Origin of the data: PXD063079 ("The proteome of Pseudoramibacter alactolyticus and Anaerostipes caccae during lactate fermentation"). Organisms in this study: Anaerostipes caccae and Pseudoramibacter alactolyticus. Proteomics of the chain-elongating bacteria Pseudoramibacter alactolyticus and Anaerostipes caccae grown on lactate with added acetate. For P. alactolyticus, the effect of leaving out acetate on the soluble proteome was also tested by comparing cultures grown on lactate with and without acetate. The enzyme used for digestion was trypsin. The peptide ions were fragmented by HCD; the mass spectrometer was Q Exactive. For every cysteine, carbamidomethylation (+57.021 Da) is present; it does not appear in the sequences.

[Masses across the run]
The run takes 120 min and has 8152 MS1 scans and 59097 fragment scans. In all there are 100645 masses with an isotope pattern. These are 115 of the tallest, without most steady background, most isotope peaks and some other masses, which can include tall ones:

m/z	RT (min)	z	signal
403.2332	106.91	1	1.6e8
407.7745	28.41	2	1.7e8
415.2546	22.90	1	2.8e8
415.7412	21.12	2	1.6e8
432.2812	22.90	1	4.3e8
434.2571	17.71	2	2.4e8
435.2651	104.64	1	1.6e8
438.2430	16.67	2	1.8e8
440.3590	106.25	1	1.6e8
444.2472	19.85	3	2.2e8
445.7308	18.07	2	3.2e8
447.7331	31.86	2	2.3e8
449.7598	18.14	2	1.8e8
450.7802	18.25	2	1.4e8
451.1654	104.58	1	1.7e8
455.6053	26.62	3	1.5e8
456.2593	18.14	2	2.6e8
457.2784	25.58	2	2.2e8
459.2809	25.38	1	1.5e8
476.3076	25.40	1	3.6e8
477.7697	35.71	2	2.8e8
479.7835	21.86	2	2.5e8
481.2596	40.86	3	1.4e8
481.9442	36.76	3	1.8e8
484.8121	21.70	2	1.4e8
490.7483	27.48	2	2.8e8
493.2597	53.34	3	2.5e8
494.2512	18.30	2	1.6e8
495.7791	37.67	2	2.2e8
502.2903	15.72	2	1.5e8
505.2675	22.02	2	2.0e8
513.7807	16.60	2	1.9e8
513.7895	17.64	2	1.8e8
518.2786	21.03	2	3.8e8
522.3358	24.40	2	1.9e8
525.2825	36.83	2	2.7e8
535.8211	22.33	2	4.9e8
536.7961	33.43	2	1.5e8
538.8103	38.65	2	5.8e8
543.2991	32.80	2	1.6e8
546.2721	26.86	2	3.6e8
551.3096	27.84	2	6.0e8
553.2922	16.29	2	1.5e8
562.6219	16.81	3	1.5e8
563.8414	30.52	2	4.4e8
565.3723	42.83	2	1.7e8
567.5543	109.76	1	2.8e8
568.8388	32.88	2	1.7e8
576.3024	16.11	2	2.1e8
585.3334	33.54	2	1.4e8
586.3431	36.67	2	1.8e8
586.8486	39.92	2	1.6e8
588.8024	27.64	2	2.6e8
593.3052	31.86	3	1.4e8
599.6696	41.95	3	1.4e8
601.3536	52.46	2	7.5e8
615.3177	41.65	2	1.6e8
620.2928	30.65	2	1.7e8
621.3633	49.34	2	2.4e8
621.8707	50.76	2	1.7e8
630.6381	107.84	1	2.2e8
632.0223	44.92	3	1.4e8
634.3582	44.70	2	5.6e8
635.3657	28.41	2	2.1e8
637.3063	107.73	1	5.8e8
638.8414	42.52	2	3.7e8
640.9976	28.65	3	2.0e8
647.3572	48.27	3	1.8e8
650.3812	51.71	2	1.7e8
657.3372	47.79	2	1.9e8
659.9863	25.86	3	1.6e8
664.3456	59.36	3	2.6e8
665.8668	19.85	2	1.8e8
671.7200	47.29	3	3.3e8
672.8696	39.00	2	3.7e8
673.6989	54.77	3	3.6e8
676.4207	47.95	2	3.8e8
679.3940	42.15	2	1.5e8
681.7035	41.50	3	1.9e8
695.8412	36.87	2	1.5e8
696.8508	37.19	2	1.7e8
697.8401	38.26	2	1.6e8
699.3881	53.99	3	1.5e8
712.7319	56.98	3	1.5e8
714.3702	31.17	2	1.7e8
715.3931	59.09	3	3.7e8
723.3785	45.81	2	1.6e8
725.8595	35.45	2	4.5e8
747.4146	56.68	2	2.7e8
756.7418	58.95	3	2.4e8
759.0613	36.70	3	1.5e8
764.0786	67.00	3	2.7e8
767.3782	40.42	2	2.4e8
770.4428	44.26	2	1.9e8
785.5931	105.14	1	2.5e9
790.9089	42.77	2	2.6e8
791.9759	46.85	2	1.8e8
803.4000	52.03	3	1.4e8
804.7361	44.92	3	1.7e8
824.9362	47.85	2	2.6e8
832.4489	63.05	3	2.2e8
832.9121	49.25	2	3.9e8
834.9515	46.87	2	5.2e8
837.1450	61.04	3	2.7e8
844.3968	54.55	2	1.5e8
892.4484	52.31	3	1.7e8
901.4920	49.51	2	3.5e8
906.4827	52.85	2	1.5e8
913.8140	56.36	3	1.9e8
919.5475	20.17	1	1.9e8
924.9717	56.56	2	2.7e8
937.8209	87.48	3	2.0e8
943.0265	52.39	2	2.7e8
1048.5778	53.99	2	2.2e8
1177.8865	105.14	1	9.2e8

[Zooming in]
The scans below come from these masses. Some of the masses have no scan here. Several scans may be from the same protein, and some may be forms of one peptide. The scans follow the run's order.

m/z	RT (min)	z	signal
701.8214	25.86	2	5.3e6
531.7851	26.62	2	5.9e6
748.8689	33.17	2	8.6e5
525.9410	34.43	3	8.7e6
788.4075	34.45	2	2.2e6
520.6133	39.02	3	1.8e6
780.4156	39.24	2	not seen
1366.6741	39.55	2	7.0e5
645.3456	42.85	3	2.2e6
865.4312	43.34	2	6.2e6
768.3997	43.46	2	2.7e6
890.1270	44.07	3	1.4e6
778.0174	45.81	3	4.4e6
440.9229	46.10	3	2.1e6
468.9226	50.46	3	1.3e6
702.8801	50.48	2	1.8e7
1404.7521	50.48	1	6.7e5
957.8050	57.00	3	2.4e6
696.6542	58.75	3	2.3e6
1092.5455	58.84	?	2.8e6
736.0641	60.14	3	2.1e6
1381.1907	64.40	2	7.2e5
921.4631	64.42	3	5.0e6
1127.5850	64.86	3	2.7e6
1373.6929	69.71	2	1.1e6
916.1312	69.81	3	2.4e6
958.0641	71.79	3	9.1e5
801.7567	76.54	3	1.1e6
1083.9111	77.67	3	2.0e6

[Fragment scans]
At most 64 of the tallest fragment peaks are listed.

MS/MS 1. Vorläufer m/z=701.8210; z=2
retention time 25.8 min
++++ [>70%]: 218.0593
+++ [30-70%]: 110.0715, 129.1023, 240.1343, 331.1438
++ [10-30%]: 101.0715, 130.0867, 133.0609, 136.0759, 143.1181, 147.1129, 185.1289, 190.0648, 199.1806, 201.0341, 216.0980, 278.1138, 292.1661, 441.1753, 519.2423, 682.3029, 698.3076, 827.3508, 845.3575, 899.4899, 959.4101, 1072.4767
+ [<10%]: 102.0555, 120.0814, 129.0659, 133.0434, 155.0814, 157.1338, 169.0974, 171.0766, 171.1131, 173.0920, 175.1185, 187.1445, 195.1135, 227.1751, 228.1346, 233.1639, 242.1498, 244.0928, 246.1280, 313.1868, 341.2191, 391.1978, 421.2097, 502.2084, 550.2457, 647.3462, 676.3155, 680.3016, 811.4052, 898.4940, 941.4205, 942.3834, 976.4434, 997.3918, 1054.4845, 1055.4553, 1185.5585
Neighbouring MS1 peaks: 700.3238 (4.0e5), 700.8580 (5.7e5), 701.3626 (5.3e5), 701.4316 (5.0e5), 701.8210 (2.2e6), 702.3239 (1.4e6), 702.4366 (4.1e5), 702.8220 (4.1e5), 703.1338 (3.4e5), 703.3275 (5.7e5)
What each peak is: y1 (133.0609); y4 (519.2423); y5 (682.3029); y7 (959.4101); b2 (218.0593); b3 (331.1438); y2-H2O (244.0928); y4-NH3 (502.2084); y6-H2O (827.3508); y7-NH3 (942.3834); y8-H2O (1054.4845); a2 (190.0648); internal LI-CO (199.1806); internal LI (227.1751); internal IN (228.1346); internal NY (278.1138); internal YK (292.1661); internal LIN (341.2191); internal INY (391.1978); internal YKE (421.2097); internal NYY (441.1753); E immonium (102.0555); C(cam) immonium (133.0434); Y immonium (136.0759)
ID: GCLINYYKEEN 99%

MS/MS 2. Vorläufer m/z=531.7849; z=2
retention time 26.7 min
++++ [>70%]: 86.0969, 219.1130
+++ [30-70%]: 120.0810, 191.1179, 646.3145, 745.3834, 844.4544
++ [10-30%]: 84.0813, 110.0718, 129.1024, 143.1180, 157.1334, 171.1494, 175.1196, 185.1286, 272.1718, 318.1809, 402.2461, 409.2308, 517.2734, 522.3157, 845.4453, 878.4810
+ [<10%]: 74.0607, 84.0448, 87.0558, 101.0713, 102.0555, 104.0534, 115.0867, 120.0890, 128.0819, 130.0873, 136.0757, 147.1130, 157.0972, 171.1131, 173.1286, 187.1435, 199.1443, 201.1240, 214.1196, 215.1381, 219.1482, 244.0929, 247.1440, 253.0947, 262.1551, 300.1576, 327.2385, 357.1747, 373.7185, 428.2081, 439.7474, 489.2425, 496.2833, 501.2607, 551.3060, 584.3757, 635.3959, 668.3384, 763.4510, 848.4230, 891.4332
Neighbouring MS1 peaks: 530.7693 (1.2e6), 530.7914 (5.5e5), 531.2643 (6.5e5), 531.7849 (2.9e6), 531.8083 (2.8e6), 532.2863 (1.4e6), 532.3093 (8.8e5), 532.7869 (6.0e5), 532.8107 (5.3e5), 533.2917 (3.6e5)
What each peak is: y1 (175.1196); y4 (402.2461); y5 (517.2734); y6 (646.3145); y7 (745.3834); y8 (844.4544); b2 (219.1130); b3 (318.1809); a2 (191.1179); internal GL-CO (143.1180); internal GL (171.1131); internal VV-CO (171.1494); internal VV (199.1443); internal FV-CO (219.1482); internal FV (247.1440); E-H2O immonium (84.0448); L/I immonium (86.0969); E immonium (102.0555); F immonium (120.0810)
ID: AFVVEDGGLR 99%
Apparently also in the isolation window: ALDQLLHPR/2 at m/z 531.81, with b2 (185.1286); y2 (272.1718); b3 (300.1576); y3 (409.2308); y4 (522.3157); y5 (635.3959); y7 (878.4810)

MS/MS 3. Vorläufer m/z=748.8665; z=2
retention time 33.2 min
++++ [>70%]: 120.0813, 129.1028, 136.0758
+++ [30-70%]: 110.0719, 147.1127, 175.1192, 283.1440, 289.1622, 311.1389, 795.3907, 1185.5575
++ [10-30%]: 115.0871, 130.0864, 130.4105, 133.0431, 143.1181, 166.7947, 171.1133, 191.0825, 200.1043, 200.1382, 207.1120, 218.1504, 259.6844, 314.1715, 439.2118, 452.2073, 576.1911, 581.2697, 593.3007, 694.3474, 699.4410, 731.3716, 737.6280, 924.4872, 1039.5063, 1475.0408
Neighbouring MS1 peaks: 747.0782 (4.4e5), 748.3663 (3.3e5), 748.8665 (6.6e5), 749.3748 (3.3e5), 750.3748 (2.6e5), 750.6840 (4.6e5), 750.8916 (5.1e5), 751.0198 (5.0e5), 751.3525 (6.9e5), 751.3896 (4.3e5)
What each peak is: y1 (175.1192); y2 (289.1622); y4 (581.2697); y5 (694.3474); y6 (795.3907); y9^2 (593.3007); b2 (311.1389); a2 (283.1440); F immonium (120.0813); Y immonium (136.0758)
ID: YFFDKTIYENR with an M+1 precursor 99%

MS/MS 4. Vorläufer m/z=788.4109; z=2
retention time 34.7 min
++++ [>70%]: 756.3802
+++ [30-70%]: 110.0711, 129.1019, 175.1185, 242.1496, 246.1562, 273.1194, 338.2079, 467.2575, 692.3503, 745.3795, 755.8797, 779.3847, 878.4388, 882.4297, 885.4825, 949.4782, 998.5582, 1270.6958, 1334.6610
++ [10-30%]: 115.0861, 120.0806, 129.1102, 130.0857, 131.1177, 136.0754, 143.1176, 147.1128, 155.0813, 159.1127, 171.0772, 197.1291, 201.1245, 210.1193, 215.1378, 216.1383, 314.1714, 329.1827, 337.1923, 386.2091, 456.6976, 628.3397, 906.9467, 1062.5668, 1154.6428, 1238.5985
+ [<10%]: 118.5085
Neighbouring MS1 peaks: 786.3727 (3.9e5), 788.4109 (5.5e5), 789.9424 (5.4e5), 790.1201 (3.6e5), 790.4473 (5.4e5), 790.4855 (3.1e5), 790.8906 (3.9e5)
What each peak is: y1 (175.1185); y2 (246.1562); y6 (692.3503); y8 (878.4388); y9 (949.4782); y10 (1062.5668); y13 (1334.6610); b2 (242.1496); b3 (329.1827); b4 (386.2091); y6-CH4SO (628.3397); y9-CH4SO (885.4825); y10-CH4SO (998.5582); internal QSG (273.1194)
ID: LQSGQIASVALM[Oxidation]DAR 99%

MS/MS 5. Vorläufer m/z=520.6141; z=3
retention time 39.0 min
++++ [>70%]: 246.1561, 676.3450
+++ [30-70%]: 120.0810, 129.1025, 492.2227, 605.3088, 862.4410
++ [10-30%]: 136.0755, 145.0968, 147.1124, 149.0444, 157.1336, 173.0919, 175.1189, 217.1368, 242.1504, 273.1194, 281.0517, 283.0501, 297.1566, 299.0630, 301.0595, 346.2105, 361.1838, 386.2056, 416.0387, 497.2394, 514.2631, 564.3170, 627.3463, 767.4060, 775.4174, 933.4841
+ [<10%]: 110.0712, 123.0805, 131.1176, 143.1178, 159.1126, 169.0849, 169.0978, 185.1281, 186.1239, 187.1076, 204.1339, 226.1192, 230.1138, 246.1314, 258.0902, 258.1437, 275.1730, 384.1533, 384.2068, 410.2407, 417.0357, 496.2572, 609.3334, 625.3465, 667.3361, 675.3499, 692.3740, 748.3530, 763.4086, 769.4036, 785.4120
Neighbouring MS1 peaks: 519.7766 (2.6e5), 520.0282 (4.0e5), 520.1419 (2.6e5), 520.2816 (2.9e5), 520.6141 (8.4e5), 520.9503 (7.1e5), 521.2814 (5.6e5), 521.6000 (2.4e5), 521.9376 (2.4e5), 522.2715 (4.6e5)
Relative to scan 4, the neutral mass is about 15.99 Da lighter. Shared peaks include that scan's b2, b4, y1 and y2. Shifted by that mass: scan 4's y8 to 862.4410, y9 to 933.4841.
What each peak is: y1 (175.1189); y2 (246.1561); y3 (361.1838); y4 (492.2227); y5 (605.3088); y6 (676.3450); y7 (775.4174); y8 (862.4410); y9 (933.4841); b2 (242.1504); b4 (386.2056); b5 (514.2631); b6 (627.3463); b8 (785.4120); b5-H2O (496.2572); b5-NH3 (497.2394); b6-H2O (609.3334); b8-H2O (767.4060); internal IA-CO (157.1336); internal SV-CO (159.1126); internal SV-H2O (169.0978); internal IA (185.1281); internal SV (187.1076); internal ASV (258.1437); internal QSG (273.1194)
ID: LQSGQIASVALMDAR 99%

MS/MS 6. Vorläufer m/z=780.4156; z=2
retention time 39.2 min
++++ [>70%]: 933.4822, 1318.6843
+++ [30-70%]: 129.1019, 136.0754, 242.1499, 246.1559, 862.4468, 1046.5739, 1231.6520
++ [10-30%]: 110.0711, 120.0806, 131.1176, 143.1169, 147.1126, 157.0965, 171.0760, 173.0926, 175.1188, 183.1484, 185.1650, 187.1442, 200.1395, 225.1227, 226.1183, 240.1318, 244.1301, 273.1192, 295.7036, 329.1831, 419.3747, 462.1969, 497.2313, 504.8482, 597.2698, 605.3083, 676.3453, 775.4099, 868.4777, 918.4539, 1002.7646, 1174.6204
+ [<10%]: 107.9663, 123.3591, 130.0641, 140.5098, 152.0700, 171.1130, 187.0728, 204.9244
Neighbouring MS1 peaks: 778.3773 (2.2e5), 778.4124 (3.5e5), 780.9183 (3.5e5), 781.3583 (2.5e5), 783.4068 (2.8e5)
Same neutral mass as scan 5, at another charge and at about the same time. Recurring here: that scan's b2, y1, y2, y5, y6, y7, y8 and y9.
What each peak is: y1 (175.1188); y2 (246.1559); y5 (605.3083); y6 (676.3453); y7 (775.4099); y8 (862.4468); y9 (933.4822); y10 (1046.5739); y11 (1174.6204); y12 (1231.6520); y13 (1318.6843); b2 (242.1499); b3 (329.1831); b2-NH3 (225.1227); b5-NH3 (497.2313); internal VA-CO (143.1169); internal VA (171.1130); internal DA (187.0728); internal QSG (273.1192)
ID: LQSGQIASVALMDAR 99%

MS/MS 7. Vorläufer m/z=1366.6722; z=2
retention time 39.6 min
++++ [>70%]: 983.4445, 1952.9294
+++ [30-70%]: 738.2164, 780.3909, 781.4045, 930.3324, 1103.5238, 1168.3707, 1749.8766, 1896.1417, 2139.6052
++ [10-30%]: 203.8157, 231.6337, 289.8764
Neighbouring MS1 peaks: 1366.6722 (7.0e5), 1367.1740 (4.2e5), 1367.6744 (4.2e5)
What each peak is: y9 (983.4445); y18 (1952.9294); b7 (780.3909); b16 (1749.8766)
ID: VVSEIHDPVTTTDELIPSGETSSYR 60%

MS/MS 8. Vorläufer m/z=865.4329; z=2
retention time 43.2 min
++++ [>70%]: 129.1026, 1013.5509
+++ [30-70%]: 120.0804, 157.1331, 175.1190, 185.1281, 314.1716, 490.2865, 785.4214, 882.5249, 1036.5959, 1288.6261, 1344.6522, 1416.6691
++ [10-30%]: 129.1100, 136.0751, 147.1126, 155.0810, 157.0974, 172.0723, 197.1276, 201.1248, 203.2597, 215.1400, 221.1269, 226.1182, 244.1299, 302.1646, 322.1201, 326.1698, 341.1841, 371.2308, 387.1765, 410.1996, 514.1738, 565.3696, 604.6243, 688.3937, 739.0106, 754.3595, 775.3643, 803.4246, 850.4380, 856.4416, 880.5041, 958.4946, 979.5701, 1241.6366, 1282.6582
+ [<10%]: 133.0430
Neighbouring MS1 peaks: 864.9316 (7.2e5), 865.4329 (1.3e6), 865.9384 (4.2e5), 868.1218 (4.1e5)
What each peak is: y1 (147.1126); y6 (688.3937); y7 (803.4246); y9 (1013.5509); y12 (1344.6522); b2 (185.1281); b3 (314.1716); y1-H2O (129.1026); y3-H2O (371.2308); a2 (157.1331); internal PLD (326.1698); C(cam) immonium (133.0430)
ID: AIEAGNCPLDAVEELK with an M+1 precursor 90%

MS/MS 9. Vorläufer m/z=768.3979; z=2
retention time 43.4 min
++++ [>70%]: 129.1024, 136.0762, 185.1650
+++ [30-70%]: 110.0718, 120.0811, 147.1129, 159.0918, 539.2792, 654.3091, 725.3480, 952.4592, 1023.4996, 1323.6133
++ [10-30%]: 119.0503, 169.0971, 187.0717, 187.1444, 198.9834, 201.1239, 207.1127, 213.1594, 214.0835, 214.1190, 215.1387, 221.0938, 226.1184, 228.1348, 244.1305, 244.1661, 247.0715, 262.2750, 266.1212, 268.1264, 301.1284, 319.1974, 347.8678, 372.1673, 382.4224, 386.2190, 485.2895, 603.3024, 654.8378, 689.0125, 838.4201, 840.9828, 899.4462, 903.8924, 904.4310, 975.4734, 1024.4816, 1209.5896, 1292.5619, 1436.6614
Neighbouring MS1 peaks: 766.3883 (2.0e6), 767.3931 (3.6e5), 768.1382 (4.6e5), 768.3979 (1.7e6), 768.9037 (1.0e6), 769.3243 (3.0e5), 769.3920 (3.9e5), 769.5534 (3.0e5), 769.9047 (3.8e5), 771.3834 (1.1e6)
What each peak is: y1 (147.1129); y3 (319.1974); y5 (539.2792); y6 (654.3091); y7 (725.3480); y8 (838.4201); y9 (952.4592); y10 (1023.4996); y11 (1209.5896); y13 (1323.6133); b2 (213.1594); y1-H2O (129.1024); a2 (185.1650); internal AN[Deamidated] (187.0717); internal GY (221.0938); internal NI (228.1348); internal GGW (301.1284); internal WAN (372.1673); Y immonium (136.0762); W immonium (159.0918)
ID: VLGGWANIAN[Deamidated]GYATK 99%

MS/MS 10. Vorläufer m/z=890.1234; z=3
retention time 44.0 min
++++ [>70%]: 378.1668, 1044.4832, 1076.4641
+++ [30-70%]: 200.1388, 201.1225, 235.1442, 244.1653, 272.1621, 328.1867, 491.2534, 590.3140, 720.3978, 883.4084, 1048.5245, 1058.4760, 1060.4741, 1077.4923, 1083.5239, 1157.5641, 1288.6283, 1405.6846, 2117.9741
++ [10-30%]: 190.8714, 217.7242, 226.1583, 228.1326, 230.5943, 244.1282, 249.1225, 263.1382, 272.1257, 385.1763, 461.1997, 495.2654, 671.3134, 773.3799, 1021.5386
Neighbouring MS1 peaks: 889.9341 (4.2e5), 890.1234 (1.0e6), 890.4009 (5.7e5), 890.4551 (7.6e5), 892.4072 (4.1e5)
What each peak is: y2 (244.1653); y9 (1021.5386); y13 (1405.6846); b2 (201.1225); b3 (272.1621); b11 (1048.5245)
ID: SIAATAANKGYLTPATDIDTDFSVPK with an M+1 precursor 60%

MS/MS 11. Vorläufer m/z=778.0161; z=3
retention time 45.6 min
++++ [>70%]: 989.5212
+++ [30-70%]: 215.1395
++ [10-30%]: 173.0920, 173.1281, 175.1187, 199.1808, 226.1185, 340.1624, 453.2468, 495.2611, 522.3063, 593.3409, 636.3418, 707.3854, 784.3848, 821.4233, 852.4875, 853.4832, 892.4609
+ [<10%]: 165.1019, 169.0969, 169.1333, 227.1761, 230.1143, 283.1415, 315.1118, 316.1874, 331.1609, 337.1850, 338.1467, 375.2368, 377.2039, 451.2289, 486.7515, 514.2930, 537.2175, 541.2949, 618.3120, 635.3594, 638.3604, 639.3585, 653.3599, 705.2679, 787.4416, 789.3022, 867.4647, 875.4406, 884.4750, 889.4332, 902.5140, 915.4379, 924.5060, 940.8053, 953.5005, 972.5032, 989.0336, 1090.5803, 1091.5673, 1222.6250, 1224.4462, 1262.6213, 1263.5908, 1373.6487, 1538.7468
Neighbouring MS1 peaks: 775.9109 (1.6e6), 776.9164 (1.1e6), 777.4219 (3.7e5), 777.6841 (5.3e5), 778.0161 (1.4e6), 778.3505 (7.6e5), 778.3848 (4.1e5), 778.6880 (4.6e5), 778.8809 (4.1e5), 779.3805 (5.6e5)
What each peak is: y1 (175.1187); y3 (375.2368); y4 (522.3063); y5 (593.3409); y6 (707.3854); y7 (821.4233); y8 (892.4609); y9 (989.5212); y9^2 (495.2611); y10 (1090.5803); y12 (1262.6213); b2 (173.0920); b5 (537.2175); y8-NH3 (875.4406); y9-NH3 (972.5032); y9-NH3^2 (486.7515); y14-NH3 (1373.6487); internal PA (169.0969); internal PAN (283.1415); internal CGP (315.1118)
ID: TAFCGPCFGAGDTPANNAFSIR with an M+1 precursor 99%

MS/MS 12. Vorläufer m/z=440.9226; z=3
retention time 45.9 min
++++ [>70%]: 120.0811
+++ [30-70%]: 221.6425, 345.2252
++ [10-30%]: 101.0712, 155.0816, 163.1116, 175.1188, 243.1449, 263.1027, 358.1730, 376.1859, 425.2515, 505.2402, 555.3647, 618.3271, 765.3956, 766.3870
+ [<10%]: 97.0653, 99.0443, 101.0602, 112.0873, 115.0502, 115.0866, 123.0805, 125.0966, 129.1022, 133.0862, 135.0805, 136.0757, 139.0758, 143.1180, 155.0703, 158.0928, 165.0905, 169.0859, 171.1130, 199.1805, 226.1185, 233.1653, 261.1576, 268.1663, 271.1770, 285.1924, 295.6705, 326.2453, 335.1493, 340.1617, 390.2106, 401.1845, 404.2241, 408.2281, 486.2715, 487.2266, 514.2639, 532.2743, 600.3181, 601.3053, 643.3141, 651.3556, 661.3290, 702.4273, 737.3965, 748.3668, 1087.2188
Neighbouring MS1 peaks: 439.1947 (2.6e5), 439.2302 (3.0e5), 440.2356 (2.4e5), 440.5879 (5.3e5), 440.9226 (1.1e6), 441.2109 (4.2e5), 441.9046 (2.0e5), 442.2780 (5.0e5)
What each peak is: y1 (175.1188); y3 (345.2252); y4^2 (221.6425); y5 (555.3647); y6 (702.4273); b2 (243.1449); b3 (358.1730); b4 (505.2402); b5 (618.3271); b6 (765.3956); y1-NH3 (158.0928); y2-NH3 (271.1770); y4-NH3 (425.2515); b2-NH3 (226.1185); b3-H2O (340.1617); b4-H2O (487.2266); b5-H2O (600.3181); b5-NH3 (601.3053); b6-NH3 (748.3668); a6 (737.3965); internal GI-CO (143.1180); internal PG (155.0816); internal GI (171.1130); internal FL-CO (233.1653); internal FL (261.1576); internal DF (263.1027); internal LPG (268.1663); internal DFL (376.1859); internal FLF (408.2281); R-NH3 immonium (112.0873); F immonium (120.0811)
ID: NKDFLFLPGIR with an M+1 precursor 99%

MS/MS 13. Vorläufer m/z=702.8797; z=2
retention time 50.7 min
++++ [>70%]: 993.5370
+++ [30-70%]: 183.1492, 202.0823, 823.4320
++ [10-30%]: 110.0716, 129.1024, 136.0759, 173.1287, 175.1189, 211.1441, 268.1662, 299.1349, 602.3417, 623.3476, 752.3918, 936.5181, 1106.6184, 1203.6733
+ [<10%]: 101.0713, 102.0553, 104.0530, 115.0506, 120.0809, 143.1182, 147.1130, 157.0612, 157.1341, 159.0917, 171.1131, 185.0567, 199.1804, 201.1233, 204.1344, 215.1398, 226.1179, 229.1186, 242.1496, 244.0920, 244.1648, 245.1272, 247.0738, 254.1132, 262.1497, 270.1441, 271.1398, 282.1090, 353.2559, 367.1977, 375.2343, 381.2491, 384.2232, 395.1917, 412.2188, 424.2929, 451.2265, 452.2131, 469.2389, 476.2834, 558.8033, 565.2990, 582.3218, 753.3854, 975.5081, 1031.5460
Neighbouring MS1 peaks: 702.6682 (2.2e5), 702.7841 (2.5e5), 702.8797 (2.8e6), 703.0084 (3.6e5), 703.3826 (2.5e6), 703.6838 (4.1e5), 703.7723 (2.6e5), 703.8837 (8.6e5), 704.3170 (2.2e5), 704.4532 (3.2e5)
What each peak is: y1 (175.1189); y2 (262.1497); y3 (375.2343); y4 (476.2834); y5 (623.3476); y6 (752.3918); y7 (823.4320); y8 (936.5181); y9 (993.5370); y10 (1106.6184); y11 (1203.6733); y11^2 (602.3417); b2 (202.0823); b3 (299.1349); b4 (412.2188); b5 (469.2389); b6 (582.3218); y2-NH3 (245.1272); b2-NH3 (185.0567); b3-NH3 (282.1090); b4-NH3 (395.1917); b5-H2O (451.2265); b5-NH3 (452.2131); b6-NH3 (565.2990); a3 (271.1398); a4 (384.2232); internal LG-CO (143.1182); internal LG (171.1131); internal LS-CO (173.1287); internal PL-CO (183.1492); internal LS (201.1233); internal PL (211.1441); internal TL (215.1398); internal GLA (242.1496); internal PLG (268.1662); internal PLGL (381.2491); E immonium (102.0553); F immonium (120.0809)
ID: SNPLGLAEFTLSR 99%

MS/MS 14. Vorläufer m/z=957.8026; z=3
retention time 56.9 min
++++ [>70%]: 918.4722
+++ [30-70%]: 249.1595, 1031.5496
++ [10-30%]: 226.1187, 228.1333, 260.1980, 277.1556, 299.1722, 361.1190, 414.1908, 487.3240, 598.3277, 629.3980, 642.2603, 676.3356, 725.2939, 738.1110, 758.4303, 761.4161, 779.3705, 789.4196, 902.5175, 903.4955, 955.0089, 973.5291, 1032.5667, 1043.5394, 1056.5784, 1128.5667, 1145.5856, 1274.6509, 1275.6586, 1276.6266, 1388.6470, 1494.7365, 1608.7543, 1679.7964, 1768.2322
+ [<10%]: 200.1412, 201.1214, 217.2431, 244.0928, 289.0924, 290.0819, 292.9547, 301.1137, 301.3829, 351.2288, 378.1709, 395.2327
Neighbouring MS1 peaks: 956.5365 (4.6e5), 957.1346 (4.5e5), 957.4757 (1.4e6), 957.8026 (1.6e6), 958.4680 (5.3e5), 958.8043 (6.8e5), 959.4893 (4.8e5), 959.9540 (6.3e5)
What each peak is: y2 (260.1980); y4 (487.3240); y6 (629.3980); y7 (758.4303); y8 (918.4722); y9 (1031.5496); y10 (1145.5856); y11 (1274.6509); y13 (1494.7365); y15 (1608.7543); y16 (1679.7964); b2 (277.1556); b6 (676.3356); b7 (789.4196); b9 (973.5291); y10-NH3 (1128.5667); a2 (249.1595); a7 (761.4161); internal NI-CO (200.1412); internal NI (228.1333); internal DQ (244.0928); internal CE (290.0819); internal QGI (299.1722); internal DQG (301.1137); internal CEA (361.1190); y11+i (1275.6586)
ID: LYVDQGIIAGCAGGGYENICEAANILK with an M+2 precursor 99%

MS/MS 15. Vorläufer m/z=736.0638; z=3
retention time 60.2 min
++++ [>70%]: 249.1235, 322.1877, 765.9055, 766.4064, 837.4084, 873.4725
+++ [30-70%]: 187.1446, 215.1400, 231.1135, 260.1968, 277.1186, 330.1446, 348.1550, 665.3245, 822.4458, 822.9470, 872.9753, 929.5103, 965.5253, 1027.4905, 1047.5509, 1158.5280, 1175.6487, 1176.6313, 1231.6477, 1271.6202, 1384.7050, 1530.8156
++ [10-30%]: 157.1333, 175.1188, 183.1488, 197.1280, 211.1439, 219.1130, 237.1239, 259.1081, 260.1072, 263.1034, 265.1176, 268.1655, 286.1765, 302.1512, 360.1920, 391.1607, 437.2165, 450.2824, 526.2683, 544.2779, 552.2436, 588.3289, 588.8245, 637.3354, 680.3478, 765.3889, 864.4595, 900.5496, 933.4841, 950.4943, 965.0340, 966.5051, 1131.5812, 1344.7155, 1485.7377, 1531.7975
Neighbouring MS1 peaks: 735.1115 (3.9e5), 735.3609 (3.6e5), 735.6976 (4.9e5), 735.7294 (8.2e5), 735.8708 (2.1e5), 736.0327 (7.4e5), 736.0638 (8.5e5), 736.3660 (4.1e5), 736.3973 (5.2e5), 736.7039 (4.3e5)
What each peak is: y2 (260.1968); y3^2 (187.1446); y7 (900.5496); y10 (1231.6477); y13 (1530.8156); y13^2 (765.9055); y14^2 (822.4458); y15^2 (872.9753); y16^2 (929.5103); y17^2 (965.0340); b2 (277.1186); b3 (348.1550); y15-NH3^2 (864.4595); b2-H2O (259.1081); b3-H2O (330.1446); b5-H2O (544.2779); a2 (249.1235); internal ALT-H2O (268.1655); internal ALT (286.1765); y13^2+i (766.4064); y14^2+i (822.9470); y15^2+i (873.4725)
ID: EFALTLGELTDDEREIILK with an M+1 precursor 99%

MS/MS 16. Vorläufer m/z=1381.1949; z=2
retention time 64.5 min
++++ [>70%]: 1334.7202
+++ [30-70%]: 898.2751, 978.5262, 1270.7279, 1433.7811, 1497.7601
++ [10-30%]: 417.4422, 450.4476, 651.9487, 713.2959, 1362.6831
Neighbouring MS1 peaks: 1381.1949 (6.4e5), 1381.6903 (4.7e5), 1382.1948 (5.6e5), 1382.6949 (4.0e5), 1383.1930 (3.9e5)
What each peak is: y8 (978.5262); y12 (1334.7202); y13 (1497.7601)
ID: GASIGSDEFTLSVYPASTPVFM[Oxidation]ELVK 60%

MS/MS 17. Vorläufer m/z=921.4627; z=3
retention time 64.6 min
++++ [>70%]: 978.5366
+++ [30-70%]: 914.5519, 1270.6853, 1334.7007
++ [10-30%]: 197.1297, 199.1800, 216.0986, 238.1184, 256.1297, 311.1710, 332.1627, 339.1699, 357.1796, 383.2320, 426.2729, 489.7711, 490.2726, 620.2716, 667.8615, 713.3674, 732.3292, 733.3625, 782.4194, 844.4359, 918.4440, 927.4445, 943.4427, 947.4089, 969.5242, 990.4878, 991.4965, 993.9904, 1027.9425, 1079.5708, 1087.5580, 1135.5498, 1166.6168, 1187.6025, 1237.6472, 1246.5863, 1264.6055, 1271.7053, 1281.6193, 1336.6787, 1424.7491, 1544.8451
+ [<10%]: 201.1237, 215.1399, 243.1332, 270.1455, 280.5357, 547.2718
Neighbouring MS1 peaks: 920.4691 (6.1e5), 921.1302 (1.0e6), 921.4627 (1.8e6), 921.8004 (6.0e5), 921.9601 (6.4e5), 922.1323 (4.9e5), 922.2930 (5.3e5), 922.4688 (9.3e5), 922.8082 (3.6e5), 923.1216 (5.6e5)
What each peak is: y6 (782.4194); y8 (978.5366); y8^2 (489.7711); y9 (1079.5708); y10 (1166.6168); y11 (1237.6472); y12 (1334.7007); y12^2 (667.8615); y19^2 (1087.5580); b3 (216.0986); b13 (1264.6055); b4-H2O (311.1710); b10-H2O (947.4089); b13-H2O (1246.5863); internal PV (197.1297); internal SI (201.1237); internal TL (215.1399); internal PAS-H2O (238.1184); internal EL (243.1332); internal PAS (256.1297); internal YPA (332.1627); internal PAST (357.1796); internal PVFM[Oxidation]E (620.2716); internal PVFM[Oxidation]EL (733.3625); y8^2+i (490.2726)
ID: GASIGSDEFTLSVYPASTPVFM[Oxidation]ELVK with an M+1 precursor 90%

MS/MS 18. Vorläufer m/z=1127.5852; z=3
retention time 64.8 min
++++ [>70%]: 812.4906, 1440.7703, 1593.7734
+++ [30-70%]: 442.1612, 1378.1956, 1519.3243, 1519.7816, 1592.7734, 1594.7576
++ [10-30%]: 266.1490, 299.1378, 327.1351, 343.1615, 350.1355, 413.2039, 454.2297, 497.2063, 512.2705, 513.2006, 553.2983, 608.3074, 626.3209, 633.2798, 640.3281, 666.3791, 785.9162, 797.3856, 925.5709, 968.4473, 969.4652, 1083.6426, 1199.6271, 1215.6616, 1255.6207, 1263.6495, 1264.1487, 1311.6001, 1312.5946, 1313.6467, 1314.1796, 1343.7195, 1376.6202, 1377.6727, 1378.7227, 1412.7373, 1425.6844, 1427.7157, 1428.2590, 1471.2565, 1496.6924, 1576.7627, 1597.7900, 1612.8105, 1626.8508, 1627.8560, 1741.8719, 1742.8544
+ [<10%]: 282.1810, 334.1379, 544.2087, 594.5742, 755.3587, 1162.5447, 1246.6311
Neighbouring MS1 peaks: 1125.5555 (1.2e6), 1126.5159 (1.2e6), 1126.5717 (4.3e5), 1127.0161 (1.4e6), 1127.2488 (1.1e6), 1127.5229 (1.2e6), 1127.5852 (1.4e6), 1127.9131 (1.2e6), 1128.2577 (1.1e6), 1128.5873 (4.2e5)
What each peak is: y7 (812.4906); y8 (925.5709); y10 (1083.6426); y12 (1343.7195); y13 (1440.7703); y14 (1626.8508); y15 (1741.8719); y21^2 (1199.6271); y22^2 (1264.1487); y24^2 (1378.1956); y25^2 (1427.7157); y26^2 (1471.2565); y27^2 (1519.7816); y29^2 (1612.8105); b4 (343.1615); b7 (626.3209); b8 (755.3587); y22-NH3^2 (1255.6207); b7-H2O (608.3074); internal ALP (282.1810); internal Q[Deamidated]FG (334.1379); internal PSVE (413.2039); internal LPEN (454.2297); internal PSVEV (512.2705); internal PENLV (553.2983); internal PENLVL (666.3791); y14+i (1627.8560)
ID: GVADPSVEVQ[Deamidated]FGPNIKDWPEMSALPENLVLK 75%; alternatively GVADPSVEVQFGPN[Deamidated]IKDWPEMSALPENLVLK 10%
The site of the modification is ambiguous.

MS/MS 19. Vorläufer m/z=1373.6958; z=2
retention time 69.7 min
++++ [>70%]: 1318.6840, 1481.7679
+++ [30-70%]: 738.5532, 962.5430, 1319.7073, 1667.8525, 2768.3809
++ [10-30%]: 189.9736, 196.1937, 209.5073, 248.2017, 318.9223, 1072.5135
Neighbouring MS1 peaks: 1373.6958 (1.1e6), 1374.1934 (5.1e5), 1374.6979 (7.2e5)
What each peak is: y8 (962.5430); y12 (1318.6840); y13 (1481.7679); y15 (1667.8525)
ID: GASIGSDEFTLSVYPASTPVFMELVK with an M+1 precursor 60%

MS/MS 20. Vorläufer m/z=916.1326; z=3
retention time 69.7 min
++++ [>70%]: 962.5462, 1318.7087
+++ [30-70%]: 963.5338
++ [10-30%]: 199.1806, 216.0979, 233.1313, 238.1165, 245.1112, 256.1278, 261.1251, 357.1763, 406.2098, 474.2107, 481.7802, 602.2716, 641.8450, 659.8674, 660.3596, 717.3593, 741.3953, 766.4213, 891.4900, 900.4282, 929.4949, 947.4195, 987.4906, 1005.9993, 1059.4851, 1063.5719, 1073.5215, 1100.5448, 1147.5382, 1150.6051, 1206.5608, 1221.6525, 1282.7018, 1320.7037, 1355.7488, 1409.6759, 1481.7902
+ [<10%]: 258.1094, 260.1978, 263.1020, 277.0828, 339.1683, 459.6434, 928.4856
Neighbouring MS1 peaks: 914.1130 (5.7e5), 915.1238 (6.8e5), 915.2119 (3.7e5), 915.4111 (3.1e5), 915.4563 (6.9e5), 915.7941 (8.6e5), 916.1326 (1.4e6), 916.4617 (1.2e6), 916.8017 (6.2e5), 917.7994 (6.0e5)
What each peak is: y6 (766.4213); y8 (962.5462); y8^2 (481.7802); y9 (1063.5719); y10 (1150.6051); y11 (1221.6525); y12 (1318.7087); y12^2 (659.8674); y13 (1481.7902); y13^2 (741.3953); b3 (216.0979); b10-H2O (947.4195); b12-H2O (1147.5382); b14-H2O (1409.6759); internal YP-CO (233.1313); internal YP (261.1251); internal PAST (357.1763)
ID: GASIGSDEFTLSVYPASTPVFMELVK with an M+1 precursor 90%

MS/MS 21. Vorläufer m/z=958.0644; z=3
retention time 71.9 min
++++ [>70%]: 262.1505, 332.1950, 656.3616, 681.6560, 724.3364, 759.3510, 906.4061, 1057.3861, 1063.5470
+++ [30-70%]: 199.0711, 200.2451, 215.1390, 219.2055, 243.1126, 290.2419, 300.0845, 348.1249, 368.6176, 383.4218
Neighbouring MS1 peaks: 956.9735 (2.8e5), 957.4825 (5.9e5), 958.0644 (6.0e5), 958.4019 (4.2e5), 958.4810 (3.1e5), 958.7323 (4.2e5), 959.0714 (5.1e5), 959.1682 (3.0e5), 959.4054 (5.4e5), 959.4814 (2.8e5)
What each peak is: no ion series assigned
ID: not identified

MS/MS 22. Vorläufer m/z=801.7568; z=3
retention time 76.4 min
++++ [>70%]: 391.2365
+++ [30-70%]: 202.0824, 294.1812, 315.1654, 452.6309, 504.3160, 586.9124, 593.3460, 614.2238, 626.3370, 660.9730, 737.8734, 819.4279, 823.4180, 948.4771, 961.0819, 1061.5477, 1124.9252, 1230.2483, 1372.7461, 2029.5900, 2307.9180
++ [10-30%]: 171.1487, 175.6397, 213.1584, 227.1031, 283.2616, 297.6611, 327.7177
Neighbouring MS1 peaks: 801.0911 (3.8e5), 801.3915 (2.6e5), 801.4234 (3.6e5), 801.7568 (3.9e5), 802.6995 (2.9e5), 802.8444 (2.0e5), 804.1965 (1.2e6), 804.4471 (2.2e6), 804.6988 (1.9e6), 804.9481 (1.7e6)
What each peak is: y2 (294.1812); y3 (391.2365); y4 (504.3160); y7 (819.4279); y8 (948.4771); y9 (1061.5477); y12 (1372.7461); b2 (202.0824); b3 (315.1654)
ID: SNLINWGMLPLTIEEGELPFK with an M+2 precursor 85%

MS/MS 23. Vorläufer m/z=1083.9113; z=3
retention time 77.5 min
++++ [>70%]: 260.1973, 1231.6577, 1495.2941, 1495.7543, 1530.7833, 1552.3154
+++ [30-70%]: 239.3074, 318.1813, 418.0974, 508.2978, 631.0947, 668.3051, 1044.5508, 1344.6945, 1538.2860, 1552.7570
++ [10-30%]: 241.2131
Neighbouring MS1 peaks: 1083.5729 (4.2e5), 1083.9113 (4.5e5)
What each peak is: y2 (260.1973); y8^2 (508.2978); y10 (1231.6577); b3 (318.1813); b10 (1044.5508)
ID: AFVVEDGGLREFALTLGELTDDEREIILK with an M+1 precursor 60%

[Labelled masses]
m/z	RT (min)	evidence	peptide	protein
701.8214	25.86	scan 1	GCLINYYKEEN	Aconitase domain protein (B0MCB1)
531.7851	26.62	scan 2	AFVVEDGGLR	Aconitase domain protein (B0MCB1)
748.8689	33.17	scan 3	YFFDKTIYENR with an M+1 precursor	Aconitase domain protein (B0MCB1)
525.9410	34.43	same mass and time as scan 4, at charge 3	LQSGQIASVALM[Oxidation]DAR	Aconitase domain protein (B0MCB1)
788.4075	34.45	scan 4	LQSGQIASVALM[Oxidation]DAR	Aconitase domain protein (B0MCB1)
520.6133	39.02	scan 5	LQSGQIASVALMDAR	Aconitase domain protein (B0MCB1)
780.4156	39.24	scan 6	LQSGQIASVALMDAR	Aconitase domain protein (B0MCB1)
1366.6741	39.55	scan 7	VVSEIHDPVTTTDELIPSGETSSYR (uncertain)	Aconitase domain protein (B0MCB1), if the peptide is right
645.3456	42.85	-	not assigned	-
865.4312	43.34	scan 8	AIEAGNCPLDAVEELK with an M+1 precursor	Aconitase domain protein (B0MCB1)
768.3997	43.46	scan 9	VLGGWANIAN[Deamidated]GYATK	Aconitase domain protein (B0MCB1)
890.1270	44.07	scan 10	SIAATAANKGYLTPATDIDTDFSVPK with an M+1 precursor (uncertain)	Aconitase domain protein (B0MCB1), if the peptide is right
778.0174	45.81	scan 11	TAFCGPCFGAGDTPANNAFSIR with an M+1 precursor	Aconitase domain protein (B0MCB1)
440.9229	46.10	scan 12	NKDFLFLPGIR with an M+1 precursor	Aconitase domain protein (B0MCB1)
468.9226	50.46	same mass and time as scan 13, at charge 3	SNPLGLAEFTLSR	Aconitase domain protein (B0MCB1)
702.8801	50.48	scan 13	SNPLGLAEFTLSR	Aconitase domain protein (B0MCB1)
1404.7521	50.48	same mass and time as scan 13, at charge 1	SNPLGLAEFTLSR	Aconitase domain protein (B0MCB1)
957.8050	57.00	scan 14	LYVDQGIIAGCAGGGYENICEAANILK with an M+2 precursor	Aconitase domain protein (B0MCB1)
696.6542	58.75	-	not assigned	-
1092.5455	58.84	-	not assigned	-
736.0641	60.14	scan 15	EFALTLGELTDDEREIILK with an M+1 precursor	Aconitase domain protein (B0MCB1)
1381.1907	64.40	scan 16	GASIGSDEFTLSVYPASTPVFM[Oxidation]ELVK (uncertain)	Aconitase domain protein (B0MCB1), if the peptide is right
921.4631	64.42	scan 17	GASIGSDEFTLSVYPASTPVFM[Oxidation]ELVK with an M+1 precursor	Aconitase domain protein (B0MCB1)
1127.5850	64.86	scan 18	GVADPSVEVQ[Deamidated]FGPNIKDWPEMSALPENLVLK (site uncertain)	Aconitase domain protein (B0MCB1)
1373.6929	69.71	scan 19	GASIGSDEFTLSVYPASTPVFMELVK with an M+1 precursor (uncertain)	Aconitase domain protein (B0MCB1), if the peptide is right
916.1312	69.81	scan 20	GASIGSDEFTLSVYPASTPVFMELVK with an M+1 precursor	Aconitase domain protein (B0MCB1)
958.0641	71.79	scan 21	not assigned	-
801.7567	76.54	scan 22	SNLINWGMLPLTIEEGELPFK with an M+2 precursor	Aconitase domain protein (B0MCB1)
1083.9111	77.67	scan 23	AFVVEDGGLREFALTLGELTDDEREIILK with an M+1 precursor (uncertain)	Aconitase domain protein (B0MCB1), if the peptide is right

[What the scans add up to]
- Scans 1, 2, 3, 4, 5, 6, 8, 9, 11, 12, 13, 14, 15, 17, 18, 20 and 22: 14 peptides of Aconitase domain protein (ANACAC_01202, B0MCB1, Anaerostipes caccae). These scans cover residues 357-409, 425-446, 460-474, 501-511, 517-547, 573-585, 603-618, 662-676, 680-711 and 723-762 of its 762 residues. Scans 7, 10, 16, 19 and 23 may belong here too.